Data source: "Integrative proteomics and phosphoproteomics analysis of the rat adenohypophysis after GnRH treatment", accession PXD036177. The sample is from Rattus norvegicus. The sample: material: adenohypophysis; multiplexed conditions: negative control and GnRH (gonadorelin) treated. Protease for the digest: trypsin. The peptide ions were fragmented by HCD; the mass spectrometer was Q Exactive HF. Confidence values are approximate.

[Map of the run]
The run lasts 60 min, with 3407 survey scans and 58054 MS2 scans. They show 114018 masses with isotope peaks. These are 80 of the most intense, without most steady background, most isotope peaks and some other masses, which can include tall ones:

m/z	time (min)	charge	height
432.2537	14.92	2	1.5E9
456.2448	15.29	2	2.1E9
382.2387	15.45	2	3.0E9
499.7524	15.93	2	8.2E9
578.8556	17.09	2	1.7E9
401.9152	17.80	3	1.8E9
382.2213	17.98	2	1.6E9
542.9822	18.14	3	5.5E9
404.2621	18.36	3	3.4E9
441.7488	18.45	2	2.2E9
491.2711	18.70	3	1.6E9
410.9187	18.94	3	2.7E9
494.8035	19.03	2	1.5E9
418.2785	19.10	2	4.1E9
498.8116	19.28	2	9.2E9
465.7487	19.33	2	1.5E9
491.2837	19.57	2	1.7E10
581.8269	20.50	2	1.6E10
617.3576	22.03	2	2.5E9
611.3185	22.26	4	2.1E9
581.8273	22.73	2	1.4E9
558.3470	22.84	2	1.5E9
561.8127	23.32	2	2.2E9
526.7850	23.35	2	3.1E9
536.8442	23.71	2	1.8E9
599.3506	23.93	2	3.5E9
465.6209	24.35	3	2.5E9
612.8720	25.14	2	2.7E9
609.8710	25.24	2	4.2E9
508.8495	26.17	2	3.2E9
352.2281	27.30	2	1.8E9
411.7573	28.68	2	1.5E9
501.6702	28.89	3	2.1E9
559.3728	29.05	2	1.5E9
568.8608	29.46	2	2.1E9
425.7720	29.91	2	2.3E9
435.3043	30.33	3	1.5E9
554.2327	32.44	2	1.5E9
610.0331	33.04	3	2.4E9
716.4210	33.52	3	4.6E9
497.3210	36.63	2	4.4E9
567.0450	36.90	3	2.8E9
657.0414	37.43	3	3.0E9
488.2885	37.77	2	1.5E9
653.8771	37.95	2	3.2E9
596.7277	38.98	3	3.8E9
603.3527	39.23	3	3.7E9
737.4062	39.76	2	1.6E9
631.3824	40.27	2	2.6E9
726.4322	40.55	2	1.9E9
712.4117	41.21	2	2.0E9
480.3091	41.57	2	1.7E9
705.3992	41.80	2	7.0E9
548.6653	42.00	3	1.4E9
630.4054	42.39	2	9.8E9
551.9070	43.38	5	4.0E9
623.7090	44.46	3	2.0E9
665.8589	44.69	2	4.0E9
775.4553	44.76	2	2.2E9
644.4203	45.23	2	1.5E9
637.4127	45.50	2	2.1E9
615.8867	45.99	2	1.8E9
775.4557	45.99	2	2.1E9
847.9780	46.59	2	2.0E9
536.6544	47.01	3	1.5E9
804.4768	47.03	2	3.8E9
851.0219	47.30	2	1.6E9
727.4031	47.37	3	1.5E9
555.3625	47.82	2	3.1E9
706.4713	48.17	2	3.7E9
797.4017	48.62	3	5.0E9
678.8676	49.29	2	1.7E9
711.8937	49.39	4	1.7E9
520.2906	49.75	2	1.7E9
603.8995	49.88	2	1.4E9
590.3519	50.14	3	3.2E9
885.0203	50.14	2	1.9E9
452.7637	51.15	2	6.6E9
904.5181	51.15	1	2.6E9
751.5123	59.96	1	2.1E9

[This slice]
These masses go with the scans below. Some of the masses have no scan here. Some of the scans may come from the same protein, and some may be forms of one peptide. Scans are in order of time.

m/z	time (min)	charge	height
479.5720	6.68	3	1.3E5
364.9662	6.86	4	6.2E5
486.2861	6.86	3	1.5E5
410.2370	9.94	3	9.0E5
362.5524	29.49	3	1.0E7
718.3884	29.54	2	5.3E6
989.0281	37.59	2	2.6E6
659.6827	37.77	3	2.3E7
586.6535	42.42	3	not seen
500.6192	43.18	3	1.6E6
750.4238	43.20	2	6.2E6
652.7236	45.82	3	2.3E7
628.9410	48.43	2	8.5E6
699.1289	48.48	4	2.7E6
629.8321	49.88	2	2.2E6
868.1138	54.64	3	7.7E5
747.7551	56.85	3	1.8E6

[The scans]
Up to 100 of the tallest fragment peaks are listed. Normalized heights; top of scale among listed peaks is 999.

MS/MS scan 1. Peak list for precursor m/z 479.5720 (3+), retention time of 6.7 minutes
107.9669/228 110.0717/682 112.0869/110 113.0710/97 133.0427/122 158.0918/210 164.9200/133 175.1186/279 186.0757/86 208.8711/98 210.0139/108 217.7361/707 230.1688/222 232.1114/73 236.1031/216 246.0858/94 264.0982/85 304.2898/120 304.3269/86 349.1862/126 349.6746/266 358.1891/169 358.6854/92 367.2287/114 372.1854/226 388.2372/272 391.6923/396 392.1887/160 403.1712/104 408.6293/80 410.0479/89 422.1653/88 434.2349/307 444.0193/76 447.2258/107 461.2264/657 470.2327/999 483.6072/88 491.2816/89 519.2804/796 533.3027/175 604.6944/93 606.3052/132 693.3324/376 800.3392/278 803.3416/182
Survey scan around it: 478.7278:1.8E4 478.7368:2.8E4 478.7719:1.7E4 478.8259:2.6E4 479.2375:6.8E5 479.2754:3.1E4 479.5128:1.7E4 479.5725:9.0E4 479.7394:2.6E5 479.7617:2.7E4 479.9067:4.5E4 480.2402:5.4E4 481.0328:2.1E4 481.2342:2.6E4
Peptide matches: no confident match

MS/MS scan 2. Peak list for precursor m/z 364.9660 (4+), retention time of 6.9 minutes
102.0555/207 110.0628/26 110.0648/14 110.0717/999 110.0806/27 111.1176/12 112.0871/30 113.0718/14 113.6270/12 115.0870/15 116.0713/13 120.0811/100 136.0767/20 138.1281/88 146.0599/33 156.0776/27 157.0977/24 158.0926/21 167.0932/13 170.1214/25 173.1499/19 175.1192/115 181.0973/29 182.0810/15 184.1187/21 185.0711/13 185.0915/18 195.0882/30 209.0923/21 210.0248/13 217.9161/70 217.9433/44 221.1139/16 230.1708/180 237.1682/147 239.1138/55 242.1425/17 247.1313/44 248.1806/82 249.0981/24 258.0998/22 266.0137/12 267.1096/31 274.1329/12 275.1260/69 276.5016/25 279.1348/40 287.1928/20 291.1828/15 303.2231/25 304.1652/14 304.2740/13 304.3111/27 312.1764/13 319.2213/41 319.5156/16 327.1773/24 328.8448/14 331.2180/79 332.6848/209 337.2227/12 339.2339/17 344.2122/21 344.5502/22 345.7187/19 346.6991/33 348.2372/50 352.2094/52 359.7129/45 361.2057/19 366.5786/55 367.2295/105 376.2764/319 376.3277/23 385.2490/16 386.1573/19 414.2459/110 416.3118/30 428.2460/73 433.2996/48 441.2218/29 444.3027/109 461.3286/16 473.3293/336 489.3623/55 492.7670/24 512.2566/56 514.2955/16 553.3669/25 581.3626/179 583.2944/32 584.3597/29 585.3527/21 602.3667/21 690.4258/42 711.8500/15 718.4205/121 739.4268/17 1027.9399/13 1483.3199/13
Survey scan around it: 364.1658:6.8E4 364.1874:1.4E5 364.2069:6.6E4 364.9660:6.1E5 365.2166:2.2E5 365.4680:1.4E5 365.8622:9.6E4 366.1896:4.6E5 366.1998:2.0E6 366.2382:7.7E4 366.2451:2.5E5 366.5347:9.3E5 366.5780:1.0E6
Peptide matches:
* [+229.1629]-TIHHHEPK[+229.1629] (0.99)
Source protein: AT-rich interactive domain-containing protein 4A (Arid4a, A0A0G2K094)
Peak identities: imm(H) 110.0717, y2 473.3293, y1 376.2764, imm(E) 102.0555, tag ion 230.1708, b3 581.3626, y2++ 237.1682, b4 718.4205, b2 444.3027, b1 331.2180, b5++ 428.2460, internal HH 275.1260, internal HE-CO 239.1138, b4++ 359.7129, internal HH-CO 247.1313, a4 690.4258, internal HE 267.1096, a2 416.3118, y3-H2O 584.3597, a3 553.3669, a1 303.2231, internal HE-H2O 249.0981, b6++ 492.7670, y3 602.3667, y3-NH3 585.3527, y4 739.4268, b3++ 291.1828, b6+++ 328.8448

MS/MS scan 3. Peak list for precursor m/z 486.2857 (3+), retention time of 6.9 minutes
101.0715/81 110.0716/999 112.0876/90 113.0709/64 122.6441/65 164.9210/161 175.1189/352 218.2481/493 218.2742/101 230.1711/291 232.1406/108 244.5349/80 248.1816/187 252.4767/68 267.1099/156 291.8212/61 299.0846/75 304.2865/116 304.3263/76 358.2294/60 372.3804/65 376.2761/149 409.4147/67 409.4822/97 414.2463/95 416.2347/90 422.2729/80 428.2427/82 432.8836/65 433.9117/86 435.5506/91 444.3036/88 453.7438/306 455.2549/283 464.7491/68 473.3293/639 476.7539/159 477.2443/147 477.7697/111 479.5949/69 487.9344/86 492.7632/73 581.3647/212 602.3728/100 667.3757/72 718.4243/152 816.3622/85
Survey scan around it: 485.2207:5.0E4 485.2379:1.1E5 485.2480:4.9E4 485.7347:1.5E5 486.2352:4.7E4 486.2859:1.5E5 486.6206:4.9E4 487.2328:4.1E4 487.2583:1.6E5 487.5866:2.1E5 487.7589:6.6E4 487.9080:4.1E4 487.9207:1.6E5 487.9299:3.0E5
Same neutral mass as scan 2, at another charge and at about the same time. The peaks in common include scan 2's b2, b3, b4, b5++, b6++, y1, y2 and y3.
Peptide matches:
* [+229.1629]-TIHHHEPK[+229.1629] (0.99)
Source protein: AT-rich interactive domain-containing protein 4A (Arid4a, A0A0G2K094)
Peak identities: imm(H) 110.0716, y2 473.3293, tag ion 230.1711, b3 581.3647, b4 718.4243, y1 376.2761, y3 602.3728, b2 444.3036, b5++ 428.2427, b6++ 492.7632

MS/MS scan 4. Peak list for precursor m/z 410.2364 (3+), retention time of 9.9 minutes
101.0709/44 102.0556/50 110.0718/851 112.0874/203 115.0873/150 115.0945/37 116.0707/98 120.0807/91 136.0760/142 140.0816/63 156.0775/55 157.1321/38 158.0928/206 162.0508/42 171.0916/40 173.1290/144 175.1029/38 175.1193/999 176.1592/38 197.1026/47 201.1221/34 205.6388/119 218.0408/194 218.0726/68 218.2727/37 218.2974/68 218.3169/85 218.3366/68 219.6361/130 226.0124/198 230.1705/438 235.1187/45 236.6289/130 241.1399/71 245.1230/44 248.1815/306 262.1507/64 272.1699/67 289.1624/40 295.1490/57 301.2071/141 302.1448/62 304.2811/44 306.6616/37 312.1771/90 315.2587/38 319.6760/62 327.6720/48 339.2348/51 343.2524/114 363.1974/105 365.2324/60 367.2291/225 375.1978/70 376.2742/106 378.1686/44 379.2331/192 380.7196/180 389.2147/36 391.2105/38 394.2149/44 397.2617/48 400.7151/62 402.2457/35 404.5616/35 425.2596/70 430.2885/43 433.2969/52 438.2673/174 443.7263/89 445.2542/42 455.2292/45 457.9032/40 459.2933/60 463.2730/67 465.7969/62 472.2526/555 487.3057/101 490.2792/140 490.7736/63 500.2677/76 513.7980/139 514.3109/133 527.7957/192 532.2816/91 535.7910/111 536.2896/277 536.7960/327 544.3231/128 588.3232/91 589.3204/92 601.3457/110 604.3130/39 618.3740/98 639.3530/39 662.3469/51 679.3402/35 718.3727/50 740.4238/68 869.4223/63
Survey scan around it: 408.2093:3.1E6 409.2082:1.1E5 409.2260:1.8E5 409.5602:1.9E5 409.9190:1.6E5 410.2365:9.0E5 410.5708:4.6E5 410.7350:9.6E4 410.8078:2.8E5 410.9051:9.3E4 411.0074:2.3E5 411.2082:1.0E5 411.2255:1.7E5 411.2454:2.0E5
Peptide matches:
* [+229.1629]-LSGGGRPAER (0.99)
Source protein: Numb-like protein (Numbl, A1L1I3)
Peak identities: y1 175.1193, y4 472.2526, tag ion 230.1705, y1-NH3 158.0928, imm(R-NH3) 112.0874, b6++ 379.2331, b9++ 527.7957, y4++ 236.6289, b4 544.3231, b1 343.2524, b5 601.3457, b3 487.3057, y9++ 443.7263, y3 375.1978, b6-NH3 740.4238, b8++ 463.2730, y9-NH3 869.4223, imm(E) 102.0556, y4-NH3 455.2292, b2 430.2885, a1 315.2587, y8-H2O++ 391.2105, precursor-NH3+++ 404.5616

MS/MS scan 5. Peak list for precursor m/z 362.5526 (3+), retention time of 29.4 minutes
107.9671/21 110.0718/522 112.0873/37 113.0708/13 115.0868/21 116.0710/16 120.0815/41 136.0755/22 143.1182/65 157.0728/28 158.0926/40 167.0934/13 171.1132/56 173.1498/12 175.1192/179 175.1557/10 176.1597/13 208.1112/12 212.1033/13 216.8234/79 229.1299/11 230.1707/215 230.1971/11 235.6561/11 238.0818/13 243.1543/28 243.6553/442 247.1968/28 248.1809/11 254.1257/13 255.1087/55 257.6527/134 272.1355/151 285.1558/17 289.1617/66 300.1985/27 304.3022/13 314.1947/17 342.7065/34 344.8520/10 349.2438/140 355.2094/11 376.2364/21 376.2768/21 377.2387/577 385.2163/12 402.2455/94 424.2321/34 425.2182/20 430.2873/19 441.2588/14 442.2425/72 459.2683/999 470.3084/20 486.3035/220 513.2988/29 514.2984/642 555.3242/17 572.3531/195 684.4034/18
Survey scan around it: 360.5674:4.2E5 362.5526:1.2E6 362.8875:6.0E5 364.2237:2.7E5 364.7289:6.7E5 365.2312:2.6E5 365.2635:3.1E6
Peptide matches:
* [+229.1629]-FHIGINR (0.99)
Source protein: FAM20C (Fam20c, B1WBN7)
Peak identities: y4 459.2683, b2 514.2984, b1 377.2387, imm(H) 110.0718, a2 486.3035, tag ion 230.1707, y5 572.3531, y1 175.1192, y2-NH3 272.1355, a1 349.2438, b2++ 257.6527, y3 402.2455, y4-NH3 442.2425, y2 289.1617, internal IG-CO 143.1182, internal IG 171.1132, imm(F) 120.0815, y1-NH3 158.0926, imm(R-NH3) 112.0873, b4++ 342.7065, b4 684.4034, internal GIN 285.1558, y5-NH3 555.3242, b3++ 314.1947, y4-H2O 441.2588, y3-NH3 385.2163, y6++ 355.2094

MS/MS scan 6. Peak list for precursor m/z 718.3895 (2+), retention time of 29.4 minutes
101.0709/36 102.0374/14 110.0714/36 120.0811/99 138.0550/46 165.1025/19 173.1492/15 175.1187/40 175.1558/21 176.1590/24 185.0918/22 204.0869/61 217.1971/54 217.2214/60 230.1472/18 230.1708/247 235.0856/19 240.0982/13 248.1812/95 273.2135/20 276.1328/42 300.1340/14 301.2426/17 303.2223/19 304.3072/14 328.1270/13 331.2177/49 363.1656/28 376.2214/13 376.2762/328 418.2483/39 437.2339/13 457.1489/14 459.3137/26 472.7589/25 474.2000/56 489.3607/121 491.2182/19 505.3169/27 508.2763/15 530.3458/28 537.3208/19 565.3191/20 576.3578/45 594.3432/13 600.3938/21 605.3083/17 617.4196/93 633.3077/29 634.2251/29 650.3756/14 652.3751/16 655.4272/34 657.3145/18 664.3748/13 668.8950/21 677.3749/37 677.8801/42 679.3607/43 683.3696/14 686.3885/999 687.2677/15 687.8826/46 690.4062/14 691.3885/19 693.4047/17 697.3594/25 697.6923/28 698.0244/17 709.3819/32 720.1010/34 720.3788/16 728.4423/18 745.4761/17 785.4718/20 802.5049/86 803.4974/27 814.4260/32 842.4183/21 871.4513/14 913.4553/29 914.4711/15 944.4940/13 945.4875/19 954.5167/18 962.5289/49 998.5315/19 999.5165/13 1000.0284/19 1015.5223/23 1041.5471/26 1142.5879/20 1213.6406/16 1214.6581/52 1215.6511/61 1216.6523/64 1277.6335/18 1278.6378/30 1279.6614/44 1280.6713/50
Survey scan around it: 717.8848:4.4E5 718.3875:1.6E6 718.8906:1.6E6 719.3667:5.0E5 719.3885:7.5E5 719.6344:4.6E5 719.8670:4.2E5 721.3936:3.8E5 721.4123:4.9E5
Peptide matches:
* [+229.1629]-TSFNYAM[+15.9949]K[+229.1629] (0.99)
Source protein: NAD(P)H dehydrogenase [quinone] 1 (Nqo1, P05982)
Peak identities: precursor-CH4SO++ 686.3885, y1 376.2762, tag ion 230.1708, imm(F) 120.0811, b1 331.2177, b4 679.3607, b2 418.2483, a5 814.4260, precursor-H2O++ 709.3819, b6 913.4553, y3-CH4SO 530.3458, y7-CH4SO 1041.5471, y2-CH4SO 459.3137, b5 842.4183, b3 565.3191, a1 303.2223, a3 537.3208, y6-CH4SO 954.5167, y5 871.4513, y3 594.3432

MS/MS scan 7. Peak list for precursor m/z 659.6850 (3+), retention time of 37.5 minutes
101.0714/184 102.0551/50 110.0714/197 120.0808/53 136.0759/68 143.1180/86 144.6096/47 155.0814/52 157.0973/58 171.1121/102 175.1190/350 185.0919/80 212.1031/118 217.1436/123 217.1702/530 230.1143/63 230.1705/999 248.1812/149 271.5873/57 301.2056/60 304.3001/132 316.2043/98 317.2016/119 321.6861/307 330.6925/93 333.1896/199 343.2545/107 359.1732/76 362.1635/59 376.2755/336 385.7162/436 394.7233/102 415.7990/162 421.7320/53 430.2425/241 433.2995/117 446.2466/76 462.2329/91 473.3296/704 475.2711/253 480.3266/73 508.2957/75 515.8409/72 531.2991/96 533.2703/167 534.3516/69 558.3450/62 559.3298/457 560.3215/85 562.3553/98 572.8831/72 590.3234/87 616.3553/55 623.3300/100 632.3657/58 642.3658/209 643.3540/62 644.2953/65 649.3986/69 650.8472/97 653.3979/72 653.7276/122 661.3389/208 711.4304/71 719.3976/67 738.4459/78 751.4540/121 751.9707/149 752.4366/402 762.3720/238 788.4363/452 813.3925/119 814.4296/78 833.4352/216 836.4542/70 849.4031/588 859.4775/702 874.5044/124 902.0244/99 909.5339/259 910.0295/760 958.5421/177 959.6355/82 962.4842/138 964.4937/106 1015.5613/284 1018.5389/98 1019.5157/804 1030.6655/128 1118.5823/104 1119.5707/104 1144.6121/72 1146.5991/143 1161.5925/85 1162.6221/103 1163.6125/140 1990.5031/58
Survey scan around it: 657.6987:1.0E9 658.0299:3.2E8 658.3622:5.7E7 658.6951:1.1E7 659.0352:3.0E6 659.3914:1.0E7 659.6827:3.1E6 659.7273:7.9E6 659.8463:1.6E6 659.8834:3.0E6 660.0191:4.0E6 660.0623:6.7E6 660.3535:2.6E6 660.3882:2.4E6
Peptide matches:
* [+229.1629]-ESLTQAVGLSTQAEGTR (0.90)
Source protein: Nucleoporin NUP188 (Nup188, F1LRC6)
Peak identities: tag ion 230.1705, y10 1019.5157, b6 859.4775, y8 849.4031, b3 559.3298, b5 788.4363, y1 175.1190, b8 1015.5613, y7 762.3720, b4-H2O 642.3658, y6 661.3389, y3 333.1896, imm(Q) 101.0714, b7 958.5421, y5 533.2703, y9 962.4842, y11 1118.5823, y4 462.2329, b2 446.2466, y6-NH3 644.2953, imm(E) 102.0551

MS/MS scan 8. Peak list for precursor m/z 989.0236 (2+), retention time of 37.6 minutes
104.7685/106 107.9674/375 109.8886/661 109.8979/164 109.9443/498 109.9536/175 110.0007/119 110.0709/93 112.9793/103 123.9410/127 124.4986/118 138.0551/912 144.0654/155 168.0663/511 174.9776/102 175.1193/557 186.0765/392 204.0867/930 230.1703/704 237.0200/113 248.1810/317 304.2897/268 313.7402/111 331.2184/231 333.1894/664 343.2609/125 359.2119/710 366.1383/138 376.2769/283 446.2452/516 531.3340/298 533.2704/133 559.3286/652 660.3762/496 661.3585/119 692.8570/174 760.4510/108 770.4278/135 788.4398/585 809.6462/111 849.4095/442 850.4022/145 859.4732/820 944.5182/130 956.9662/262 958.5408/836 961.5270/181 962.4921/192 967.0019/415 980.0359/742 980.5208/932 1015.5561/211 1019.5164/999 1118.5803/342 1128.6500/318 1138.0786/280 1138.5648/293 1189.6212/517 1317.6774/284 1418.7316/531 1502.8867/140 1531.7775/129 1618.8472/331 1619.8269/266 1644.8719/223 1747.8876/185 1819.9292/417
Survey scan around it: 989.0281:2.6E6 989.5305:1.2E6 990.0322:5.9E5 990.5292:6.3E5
The same neutral mass as scan 7, at another charge and at about the same time. Shared peaks include scan 7's b8, y1, y3, y5, y8, y9, y10 and y11.
Peptide matches:
* [+229.1629]-ESLTQAVGLSTQAEGTR (0.90)
Source protein: Nucleoporin NUP188 (Nup188, F1LRC6)
Peak identities: y10 1019.5164, precursor-NH3++ 980.5208, b7 958.5408, b6 859.4732, precursor-H2O++ 980.0359, b1 359.2119, tag ion 230.1703, y3 333.1894, b3 559.3286, b5 788.4398, y1 175.1193, y14 1418.7316, y12 1189.6212, b2 446.2452, b4 660.3762, y8 849.4095, y11 1118.5803, y16 1618.8472, b9 1128.6500, a3 531.3340, y13 1317.6774, a1 331.2184, b14 1644.8719, b8 1015.5561, y9 962.4921, b5-H2O 770.4278, y5 533.2704

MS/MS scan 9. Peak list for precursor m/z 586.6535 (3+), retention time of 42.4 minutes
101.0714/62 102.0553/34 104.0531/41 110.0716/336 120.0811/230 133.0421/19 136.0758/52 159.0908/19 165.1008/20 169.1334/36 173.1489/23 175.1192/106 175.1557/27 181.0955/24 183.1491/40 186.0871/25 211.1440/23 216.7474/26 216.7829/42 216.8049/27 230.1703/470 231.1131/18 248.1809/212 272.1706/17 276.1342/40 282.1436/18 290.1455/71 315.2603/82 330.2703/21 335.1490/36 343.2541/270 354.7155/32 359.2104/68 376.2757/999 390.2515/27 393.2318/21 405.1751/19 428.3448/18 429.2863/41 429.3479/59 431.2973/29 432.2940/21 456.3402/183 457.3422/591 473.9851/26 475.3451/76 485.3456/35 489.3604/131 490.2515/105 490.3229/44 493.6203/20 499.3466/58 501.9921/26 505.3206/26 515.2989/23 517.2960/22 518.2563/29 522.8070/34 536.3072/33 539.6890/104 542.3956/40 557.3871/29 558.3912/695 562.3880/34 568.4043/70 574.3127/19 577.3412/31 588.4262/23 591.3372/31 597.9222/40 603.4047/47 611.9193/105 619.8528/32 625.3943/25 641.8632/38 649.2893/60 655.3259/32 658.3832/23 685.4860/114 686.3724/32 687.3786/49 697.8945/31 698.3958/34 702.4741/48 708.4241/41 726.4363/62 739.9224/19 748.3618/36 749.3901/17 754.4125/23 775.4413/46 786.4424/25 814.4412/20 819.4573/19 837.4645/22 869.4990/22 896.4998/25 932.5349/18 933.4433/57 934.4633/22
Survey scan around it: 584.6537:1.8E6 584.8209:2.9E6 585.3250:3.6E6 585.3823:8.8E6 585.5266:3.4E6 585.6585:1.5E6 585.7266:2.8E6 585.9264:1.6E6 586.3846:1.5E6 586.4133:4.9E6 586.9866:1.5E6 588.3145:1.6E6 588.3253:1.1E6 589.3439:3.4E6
Peptide matches:
* [+229.1629]-IPQGTVGQVMLDDR (0.90)
Source protein: Nucleoporin NUP188 (Nup188, F1LRC6)
Peak identities: tag ion 230.1703, b1 343.2541, y1 175.1192, a1 315.2603, y2 290.1455, b5 726.4363, imm(Q) 101.0714, y5 649.2893, y8 933.4433, b5-H2O 708.4241, imm(M) 104.0531, y6 748.3618, y4 518.2563, b4 625.3943, y3 405.1751

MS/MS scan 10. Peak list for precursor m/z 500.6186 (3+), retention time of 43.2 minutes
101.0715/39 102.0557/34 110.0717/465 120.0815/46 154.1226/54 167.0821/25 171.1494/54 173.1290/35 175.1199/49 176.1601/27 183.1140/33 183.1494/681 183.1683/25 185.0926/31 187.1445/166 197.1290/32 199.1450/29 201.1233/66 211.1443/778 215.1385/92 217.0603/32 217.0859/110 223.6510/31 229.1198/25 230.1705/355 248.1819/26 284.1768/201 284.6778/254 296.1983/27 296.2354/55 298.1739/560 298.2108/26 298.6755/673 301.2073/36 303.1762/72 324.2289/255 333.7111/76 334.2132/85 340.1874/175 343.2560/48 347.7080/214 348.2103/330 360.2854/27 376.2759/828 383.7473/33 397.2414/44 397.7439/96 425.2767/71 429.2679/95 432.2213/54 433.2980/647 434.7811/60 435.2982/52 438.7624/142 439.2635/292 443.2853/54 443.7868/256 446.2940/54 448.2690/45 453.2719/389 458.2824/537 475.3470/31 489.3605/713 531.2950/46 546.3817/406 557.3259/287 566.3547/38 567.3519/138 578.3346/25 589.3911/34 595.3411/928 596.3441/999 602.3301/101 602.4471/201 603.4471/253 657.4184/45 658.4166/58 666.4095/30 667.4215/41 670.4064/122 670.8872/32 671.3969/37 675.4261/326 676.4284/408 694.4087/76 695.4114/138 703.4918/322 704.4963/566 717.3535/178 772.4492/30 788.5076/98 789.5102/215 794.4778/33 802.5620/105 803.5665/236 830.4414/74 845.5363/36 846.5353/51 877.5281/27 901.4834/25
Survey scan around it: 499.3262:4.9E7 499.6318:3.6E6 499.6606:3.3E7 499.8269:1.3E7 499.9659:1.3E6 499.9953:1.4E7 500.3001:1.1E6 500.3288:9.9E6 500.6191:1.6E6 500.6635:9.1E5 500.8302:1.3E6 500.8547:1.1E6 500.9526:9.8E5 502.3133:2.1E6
Peptide matches:
* [+229.1629]-AQQLLDAVEQR (0.90)
Source protein: Similar to human chromosome 1 open reading frame 122 (C5h1orf122, A0ABK0LUK5)
Peak identities: tag ion 230.1705, b3 557.3259, y6 717.3535, b4 670.4064, y5 602.3301, b2 429.2679, y7 830.4414, y2 303.1762, y3 432.2213, y1 175.1199, y4 531.2950, imm(Q) 101.0715, b1 301.2073, imm(E) 102.0557
Likely also present: [+229.1629]-LDHVVTIIK[+229.1629] [z=3] - y1 376.2759, b2 458.2824, y2 489.3605, b3 595.3411, y3 602.4471, b4 694.4087, y4 703.4918, y5 802.5620

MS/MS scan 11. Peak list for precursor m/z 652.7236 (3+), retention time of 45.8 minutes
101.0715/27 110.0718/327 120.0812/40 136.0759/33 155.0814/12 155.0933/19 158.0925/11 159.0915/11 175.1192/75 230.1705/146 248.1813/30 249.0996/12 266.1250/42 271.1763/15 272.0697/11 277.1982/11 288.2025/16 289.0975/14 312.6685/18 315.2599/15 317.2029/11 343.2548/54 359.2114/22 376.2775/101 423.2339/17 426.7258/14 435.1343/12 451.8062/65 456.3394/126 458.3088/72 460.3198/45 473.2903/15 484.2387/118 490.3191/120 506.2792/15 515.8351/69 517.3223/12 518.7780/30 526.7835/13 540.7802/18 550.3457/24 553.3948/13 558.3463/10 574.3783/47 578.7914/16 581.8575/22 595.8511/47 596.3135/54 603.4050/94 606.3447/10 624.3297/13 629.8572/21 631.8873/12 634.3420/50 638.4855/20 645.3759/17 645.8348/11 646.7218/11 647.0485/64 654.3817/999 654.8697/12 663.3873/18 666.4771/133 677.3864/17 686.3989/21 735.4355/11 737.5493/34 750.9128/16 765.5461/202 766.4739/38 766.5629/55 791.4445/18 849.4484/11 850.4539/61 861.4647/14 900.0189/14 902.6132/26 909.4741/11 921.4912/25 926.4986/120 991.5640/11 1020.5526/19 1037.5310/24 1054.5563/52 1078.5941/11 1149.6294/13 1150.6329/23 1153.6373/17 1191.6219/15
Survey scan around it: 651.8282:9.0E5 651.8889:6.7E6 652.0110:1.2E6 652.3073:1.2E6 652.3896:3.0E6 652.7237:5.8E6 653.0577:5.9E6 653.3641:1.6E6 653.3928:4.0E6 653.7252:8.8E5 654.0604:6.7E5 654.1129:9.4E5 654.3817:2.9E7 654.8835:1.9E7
Peptide matches:
* [+229.1629]-LLPLVHQC[+57.0215]YLNK[+229.1629] (0.99)
Source protein: Glutaredoxin-2, mitochondrial (Glrx2, Q6AXW1)
Peak identities: imm(H) 110.0718, b5 765.5461, tag ion 230.1705, b4 666.4771, b2 456.3394, y2 490.3191, y5 926.4986, y1 376.2775, y3 603.4050, b7++ 515.8351, b6++ 451.8062, precursor-NH3+++ 647.0485, b1 343.2548, y7++ 596.3135, y6 1054.5563, b8++ 595.8511, internal HQ 266.1250, y4 766.4739, a5 737.5493, imm(Y) 136.0759, imm(Q) 101.0715, b6 902.6132, y6-NH3 1037.5310, a4 638.4855, b9++ 677.3864, y10++ 750.9128, y7 1191.6219, y2-NH3 473.2903, a1 315.2599, internal QC[+57.0215] 289.0975, b3 553.3948, y5-NH3 909.4741, precursor-H2O+++ 646.7218

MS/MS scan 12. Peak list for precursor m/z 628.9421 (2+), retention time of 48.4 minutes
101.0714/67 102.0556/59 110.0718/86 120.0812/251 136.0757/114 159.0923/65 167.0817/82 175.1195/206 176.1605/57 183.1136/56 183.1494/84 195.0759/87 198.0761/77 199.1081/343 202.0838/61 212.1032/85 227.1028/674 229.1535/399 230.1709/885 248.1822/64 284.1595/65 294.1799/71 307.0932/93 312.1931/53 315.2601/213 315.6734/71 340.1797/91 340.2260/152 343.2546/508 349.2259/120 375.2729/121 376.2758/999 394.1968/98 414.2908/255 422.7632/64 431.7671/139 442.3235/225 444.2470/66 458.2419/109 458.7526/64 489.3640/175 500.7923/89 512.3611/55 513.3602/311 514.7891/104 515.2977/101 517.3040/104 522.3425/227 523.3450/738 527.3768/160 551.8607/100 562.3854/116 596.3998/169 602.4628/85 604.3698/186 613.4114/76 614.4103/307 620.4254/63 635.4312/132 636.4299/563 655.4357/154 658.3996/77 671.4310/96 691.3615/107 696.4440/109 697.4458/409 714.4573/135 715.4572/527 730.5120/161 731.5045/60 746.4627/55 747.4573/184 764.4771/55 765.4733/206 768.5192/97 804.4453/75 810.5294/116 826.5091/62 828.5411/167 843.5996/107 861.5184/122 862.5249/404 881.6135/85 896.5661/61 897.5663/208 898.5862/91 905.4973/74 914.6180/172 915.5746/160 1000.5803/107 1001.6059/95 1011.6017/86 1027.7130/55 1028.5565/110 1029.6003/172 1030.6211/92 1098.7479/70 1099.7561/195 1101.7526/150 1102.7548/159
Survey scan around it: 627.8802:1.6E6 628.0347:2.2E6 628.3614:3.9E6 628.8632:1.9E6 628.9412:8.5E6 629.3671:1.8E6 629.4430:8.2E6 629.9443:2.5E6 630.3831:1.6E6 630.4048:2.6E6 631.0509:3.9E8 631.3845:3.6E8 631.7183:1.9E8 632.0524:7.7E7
Peptide matches:
* [+229.1629]-LAIQLLK[+229.1629] (0.85)
* [+229.1629]-LAIQILK[+229.1629] (0.05)
* [+229.1629]-LALQILK[+229.1629] (0.05)
The sequence fits with Ile and with Leu.
Source protein: Nucleoporin NUP188 (Nup188, F1LRC6)
Peak identities, assuming the first: y1 376.2758, tag ion 230.1709, b1 343.2546, b2 414.2908, a1 315.2601, y2 489.3640, y6 914.6180, y4 730.5120, b3 527.3768, b4 655.4357, y5 843.5996, b5 768.5192, b6 881.6135, imm(Q) 101.0714, precursor-NH3++ 620.4254

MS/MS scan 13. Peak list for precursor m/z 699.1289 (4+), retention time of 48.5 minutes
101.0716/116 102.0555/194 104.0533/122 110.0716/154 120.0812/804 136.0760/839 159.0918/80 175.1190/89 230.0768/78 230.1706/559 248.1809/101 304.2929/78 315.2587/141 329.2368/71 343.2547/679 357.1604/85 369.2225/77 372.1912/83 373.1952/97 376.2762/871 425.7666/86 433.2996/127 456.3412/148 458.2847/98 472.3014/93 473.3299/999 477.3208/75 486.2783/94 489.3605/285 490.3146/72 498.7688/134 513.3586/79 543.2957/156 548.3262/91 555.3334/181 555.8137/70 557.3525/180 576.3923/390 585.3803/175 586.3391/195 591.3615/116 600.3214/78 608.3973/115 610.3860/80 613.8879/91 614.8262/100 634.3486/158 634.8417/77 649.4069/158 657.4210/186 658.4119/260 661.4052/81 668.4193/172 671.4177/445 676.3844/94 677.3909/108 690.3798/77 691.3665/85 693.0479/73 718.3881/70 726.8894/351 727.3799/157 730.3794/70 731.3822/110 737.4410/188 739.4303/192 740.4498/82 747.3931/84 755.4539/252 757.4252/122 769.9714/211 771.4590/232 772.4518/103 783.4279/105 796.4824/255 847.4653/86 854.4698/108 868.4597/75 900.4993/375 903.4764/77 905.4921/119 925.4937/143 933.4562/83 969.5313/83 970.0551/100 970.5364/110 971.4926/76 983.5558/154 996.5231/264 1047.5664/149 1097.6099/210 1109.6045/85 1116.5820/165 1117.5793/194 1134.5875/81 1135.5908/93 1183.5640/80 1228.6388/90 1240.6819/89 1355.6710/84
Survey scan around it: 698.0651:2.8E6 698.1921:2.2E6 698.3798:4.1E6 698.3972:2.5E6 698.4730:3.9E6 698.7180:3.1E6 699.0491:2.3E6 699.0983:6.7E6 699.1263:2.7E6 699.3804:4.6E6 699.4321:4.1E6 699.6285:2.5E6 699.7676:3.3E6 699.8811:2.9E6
Peptide matches:
* [+229.1629]-LPDLSLDNMIGQSAIAGEEHPK[+229.1629] (0.99)
Source protein: WD repeat domain 11 (Wdr11, A0A8I6ACB1)
Peak identities: y2 473.3299, y1 376.2762, b1 343.2547, tag ion 230.1706, y12++ 726.8894, y7 996.5231, b5 755.4539, b8 1097.6099, imm(E) 102.0555, y4 739.4303, b5-H2O 737.4410, b3 555.3334, b4 668.4193, y10++ 634.3486, b7 983.5558, imm(H) 110.0716, y6 925.4937, a1 315.2587, y7++ 498.7688, imm(M) 104.0533, imm(Q) 101.0716, y13++ 783.4279, b9 1228.6388, y8 1109.6045, y3 610.3860, y5 868.4597

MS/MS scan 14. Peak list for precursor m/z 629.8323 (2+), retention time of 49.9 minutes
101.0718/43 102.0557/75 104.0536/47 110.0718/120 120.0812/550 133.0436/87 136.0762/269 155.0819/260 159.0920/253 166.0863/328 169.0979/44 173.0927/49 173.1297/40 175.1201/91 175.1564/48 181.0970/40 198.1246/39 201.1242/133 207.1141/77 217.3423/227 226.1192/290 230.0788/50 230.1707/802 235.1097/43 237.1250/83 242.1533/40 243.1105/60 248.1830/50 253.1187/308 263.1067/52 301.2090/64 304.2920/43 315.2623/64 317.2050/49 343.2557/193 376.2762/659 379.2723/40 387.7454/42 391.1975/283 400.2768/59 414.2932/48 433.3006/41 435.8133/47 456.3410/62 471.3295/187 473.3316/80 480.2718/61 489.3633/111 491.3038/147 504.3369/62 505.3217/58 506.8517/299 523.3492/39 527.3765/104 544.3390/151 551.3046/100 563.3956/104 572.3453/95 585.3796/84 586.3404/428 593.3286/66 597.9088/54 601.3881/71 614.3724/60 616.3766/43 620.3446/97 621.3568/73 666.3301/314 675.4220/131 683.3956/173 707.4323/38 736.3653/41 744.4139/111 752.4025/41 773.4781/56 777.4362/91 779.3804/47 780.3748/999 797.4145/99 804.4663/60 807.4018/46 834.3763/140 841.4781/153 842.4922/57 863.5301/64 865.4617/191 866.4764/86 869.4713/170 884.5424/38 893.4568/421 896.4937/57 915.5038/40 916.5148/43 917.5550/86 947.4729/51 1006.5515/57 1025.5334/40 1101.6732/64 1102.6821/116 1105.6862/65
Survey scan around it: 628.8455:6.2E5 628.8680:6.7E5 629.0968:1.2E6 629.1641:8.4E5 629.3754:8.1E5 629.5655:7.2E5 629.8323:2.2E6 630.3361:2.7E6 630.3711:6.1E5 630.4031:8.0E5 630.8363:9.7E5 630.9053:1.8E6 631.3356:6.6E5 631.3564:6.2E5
Peptide matches:
* [+229.1629]-SYADNILSF (0.99)
Source protein: WD repeat domain 11 (Wdr11, A0A8I6ACB1)
Peak identities: b5 780.3748, tag ion 230.1707, imm(F) 120.0812, b6 893.4568, y1 166.0863, b4 666.3301, y2 253.1187, imm(Y) 136.0762, a6 865.4617, b3 551.3046, y5 593.3286, b2 480.2718, b7 1006.5515, b1 317.2050, y2-H2O 235.1097

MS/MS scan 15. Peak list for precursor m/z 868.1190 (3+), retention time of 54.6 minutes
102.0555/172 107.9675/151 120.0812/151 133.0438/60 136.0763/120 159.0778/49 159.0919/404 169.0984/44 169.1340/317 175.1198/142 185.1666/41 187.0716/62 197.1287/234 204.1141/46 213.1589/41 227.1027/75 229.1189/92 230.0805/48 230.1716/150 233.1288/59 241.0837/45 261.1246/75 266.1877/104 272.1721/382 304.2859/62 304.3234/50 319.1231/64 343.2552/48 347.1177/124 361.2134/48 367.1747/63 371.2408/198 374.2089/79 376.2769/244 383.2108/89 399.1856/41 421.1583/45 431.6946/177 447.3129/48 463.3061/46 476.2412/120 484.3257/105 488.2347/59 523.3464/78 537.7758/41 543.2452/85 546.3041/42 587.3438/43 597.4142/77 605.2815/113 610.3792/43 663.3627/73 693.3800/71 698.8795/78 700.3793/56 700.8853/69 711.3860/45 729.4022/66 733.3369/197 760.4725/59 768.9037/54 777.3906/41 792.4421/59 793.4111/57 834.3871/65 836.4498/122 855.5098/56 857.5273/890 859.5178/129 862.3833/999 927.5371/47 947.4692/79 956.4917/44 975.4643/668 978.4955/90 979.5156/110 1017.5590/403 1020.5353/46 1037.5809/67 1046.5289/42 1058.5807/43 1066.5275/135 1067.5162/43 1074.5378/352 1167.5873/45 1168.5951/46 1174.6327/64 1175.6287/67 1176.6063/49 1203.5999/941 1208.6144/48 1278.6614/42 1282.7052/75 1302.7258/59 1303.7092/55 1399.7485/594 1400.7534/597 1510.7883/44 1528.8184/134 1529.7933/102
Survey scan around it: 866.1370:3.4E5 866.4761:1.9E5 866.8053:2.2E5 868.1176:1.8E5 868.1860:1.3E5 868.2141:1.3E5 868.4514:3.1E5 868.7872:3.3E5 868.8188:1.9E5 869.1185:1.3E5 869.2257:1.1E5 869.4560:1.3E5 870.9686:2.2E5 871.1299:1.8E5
Peptide matches:
* [+229.1629]-MDEQELVEPVWC[+57.0215]PYLLVPR (0.99)
Source protein: WD repeat domain 11 (Wdr11, A0A8I6ACB1)
Peak identities: b5 862.3833, b8 1203.5999, y7 857.5273, b6 975.4643, y11 isotope 1400.7534, y11 1399.7485, imm(W) 159.0919, y8 1017.5590, y2 272.1721, b7 1074.5378, internal PV-CO 169.1340, internal PV 197.1287, y3 371.2408, b4 733.3369, imm(E) 102.0555, tag ion 230.1716, y1 175.1198, y12 1528.8184, internal WC[+57.0215] 347.1177, imm(Y) 136.0763, b2 476.2412, b3 605.2815, y4 484.3257, internal VE 229.1189, internal PVW 383.2108, internal PYL 374.2089, a6 947.4692, y5 597.4142, internal EP 227.1027, internal PY 261.1246, y11++ isotope 700.8853, a5 834.3871, internal WC[+57.0215]-CO 319.1231, imm(C(cam)) 133.0438, internal PY-CO 233.1288, y6 760.4725, y10 1302.7258, y11++ 700.3793, b1 361.2134, internal C[+57.0215]PY 421.1583, y12-H2O 1510.7883, internal LV-CO 185.1666, internal LV 213.1589

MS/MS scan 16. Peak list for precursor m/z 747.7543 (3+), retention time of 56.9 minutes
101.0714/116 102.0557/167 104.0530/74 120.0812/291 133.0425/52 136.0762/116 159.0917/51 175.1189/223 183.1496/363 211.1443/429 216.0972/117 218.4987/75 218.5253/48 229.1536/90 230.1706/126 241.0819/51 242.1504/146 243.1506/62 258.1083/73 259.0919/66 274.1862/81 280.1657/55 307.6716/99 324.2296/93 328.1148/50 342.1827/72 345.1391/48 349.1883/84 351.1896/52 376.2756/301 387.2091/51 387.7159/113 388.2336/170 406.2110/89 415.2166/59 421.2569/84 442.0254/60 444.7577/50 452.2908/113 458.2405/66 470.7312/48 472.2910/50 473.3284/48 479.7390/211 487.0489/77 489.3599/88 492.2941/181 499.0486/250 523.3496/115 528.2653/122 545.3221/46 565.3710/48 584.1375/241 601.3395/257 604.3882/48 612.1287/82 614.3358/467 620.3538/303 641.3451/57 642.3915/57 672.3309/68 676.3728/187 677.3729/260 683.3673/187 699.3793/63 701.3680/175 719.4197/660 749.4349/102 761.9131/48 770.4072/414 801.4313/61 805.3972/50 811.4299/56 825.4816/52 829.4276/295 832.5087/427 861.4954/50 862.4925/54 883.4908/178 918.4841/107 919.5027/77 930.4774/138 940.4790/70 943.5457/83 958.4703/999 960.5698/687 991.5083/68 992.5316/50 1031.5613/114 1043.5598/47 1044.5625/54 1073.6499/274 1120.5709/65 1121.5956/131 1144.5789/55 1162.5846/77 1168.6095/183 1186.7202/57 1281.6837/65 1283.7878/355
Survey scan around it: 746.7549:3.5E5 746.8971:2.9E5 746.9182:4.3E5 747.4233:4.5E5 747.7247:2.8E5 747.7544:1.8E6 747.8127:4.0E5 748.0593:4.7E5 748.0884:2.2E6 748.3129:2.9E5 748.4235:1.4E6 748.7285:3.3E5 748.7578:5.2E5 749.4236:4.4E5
Peptide matches:
* [+229.1629]-ASPESQEPLIQLVQAFVR (0.99)
Source protein: Nucleoporin NUP188 (Nup188, F1LRC6)
Peak identities: b7 958.4703, y8 960.5698, y6 719.4197, b4 614.3358, internal PL 211.1443, y7 832.5087, internal PL-CO 183.1496, y11 1283.7878, y5 620.3538, b6 829.4276, imm(F) 120.0812, y9 1073.6499, y1 175.1189, b9 1168.6095, y4 492.2941, b5 701.3680, imm(E) 102.0557, internal IQ 242.1504, a7 930.4774, tag ion 230.1706, internal SQ 216.0972, imm(Q) 101.0714, internal PLIQ 452.2908, internal PLI 324.2296, y3 421.2569, y8-NH3 943.5457, y2 274.1862, internal QE 258.1083, b10 1281.6837, a6 801.4313, y11++ 642.3915, y10 1186.7202, internal ESQ 345.1391, internal PLIQL 565.3710

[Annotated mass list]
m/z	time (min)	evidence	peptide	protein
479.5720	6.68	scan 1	unknown	-
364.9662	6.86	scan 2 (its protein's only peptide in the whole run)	[+229.1629]-TIHHHEPK[+229.1629]	Arid4a (rests on one peptide)
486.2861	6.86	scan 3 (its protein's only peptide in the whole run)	[+229.1629]-TIHHHEPK[+229.1629]	Arid4a (rests on one peptide)
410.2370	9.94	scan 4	[+229.1629]-LSGGGRPAER	Numbl
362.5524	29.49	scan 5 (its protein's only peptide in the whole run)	[+229.1629]-FHIGINR	Fam20c (rests on one peptide)
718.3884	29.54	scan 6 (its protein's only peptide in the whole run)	[+229.1629]-TSFNYAM[+15.9949]K[+229.1629]	Nqo1 (rests on one peptide)
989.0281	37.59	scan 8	[+229.1629]-ESLTQAVGLSTQAEGTR	Nup188
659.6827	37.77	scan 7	[+229.1629]-ESLTQAVGLSTQAEGTR	Nup188
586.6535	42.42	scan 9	[+229.1629]-IPQGTVGQVMLDDR	Nup188
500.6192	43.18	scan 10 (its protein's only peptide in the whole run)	[+229.1629]-AQQLLDAVEQR	C5h1orf122 (rests on one peptide)
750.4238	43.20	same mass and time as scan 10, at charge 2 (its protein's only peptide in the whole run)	[+229.1629]-AQQLLDAVEQR	C5h1orf122 (rests on one peptide)
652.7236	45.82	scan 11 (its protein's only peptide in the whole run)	[+229.1629]-LLPLVHQC[+57.0215]YLNK[+229.1629]	Glrx2 (rests on one peptide)
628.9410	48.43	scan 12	[+229.1629]-LAIQLLK[+229.1629]	Nup188
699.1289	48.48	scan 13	[+229.1629]-LPDLSLDNMIGQSAIAGEEHPK[+229.1629]	Wdr11
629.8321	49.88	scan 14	[+229.1629]-SYADNILSF	Wdr11
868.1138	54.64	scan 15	[+229.1629]-MDEQELVEPVWC[+57.0215]PYLLVPR	Wdr11
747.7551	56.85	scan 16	[+229.1629]-ASPESQEPLIQLVQAFVR	Nup188

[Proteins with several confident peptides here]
- Scans 7, 8, 9, 12 and 16: 4 peptides of Nucleoporin NUP188 (Nup188, F1LRC6). These scans cover residues 513-526, 870-876, 1634-1650 and 1733-1750 of its 1754 residues.
- Scans 13, 14 and 15: 3 peptides of WD repeat domain 11 (Wdr11, A0A8I6ACB1). These scans cover residues 156-164, 422-443 and 832-850 of its 1224 residues.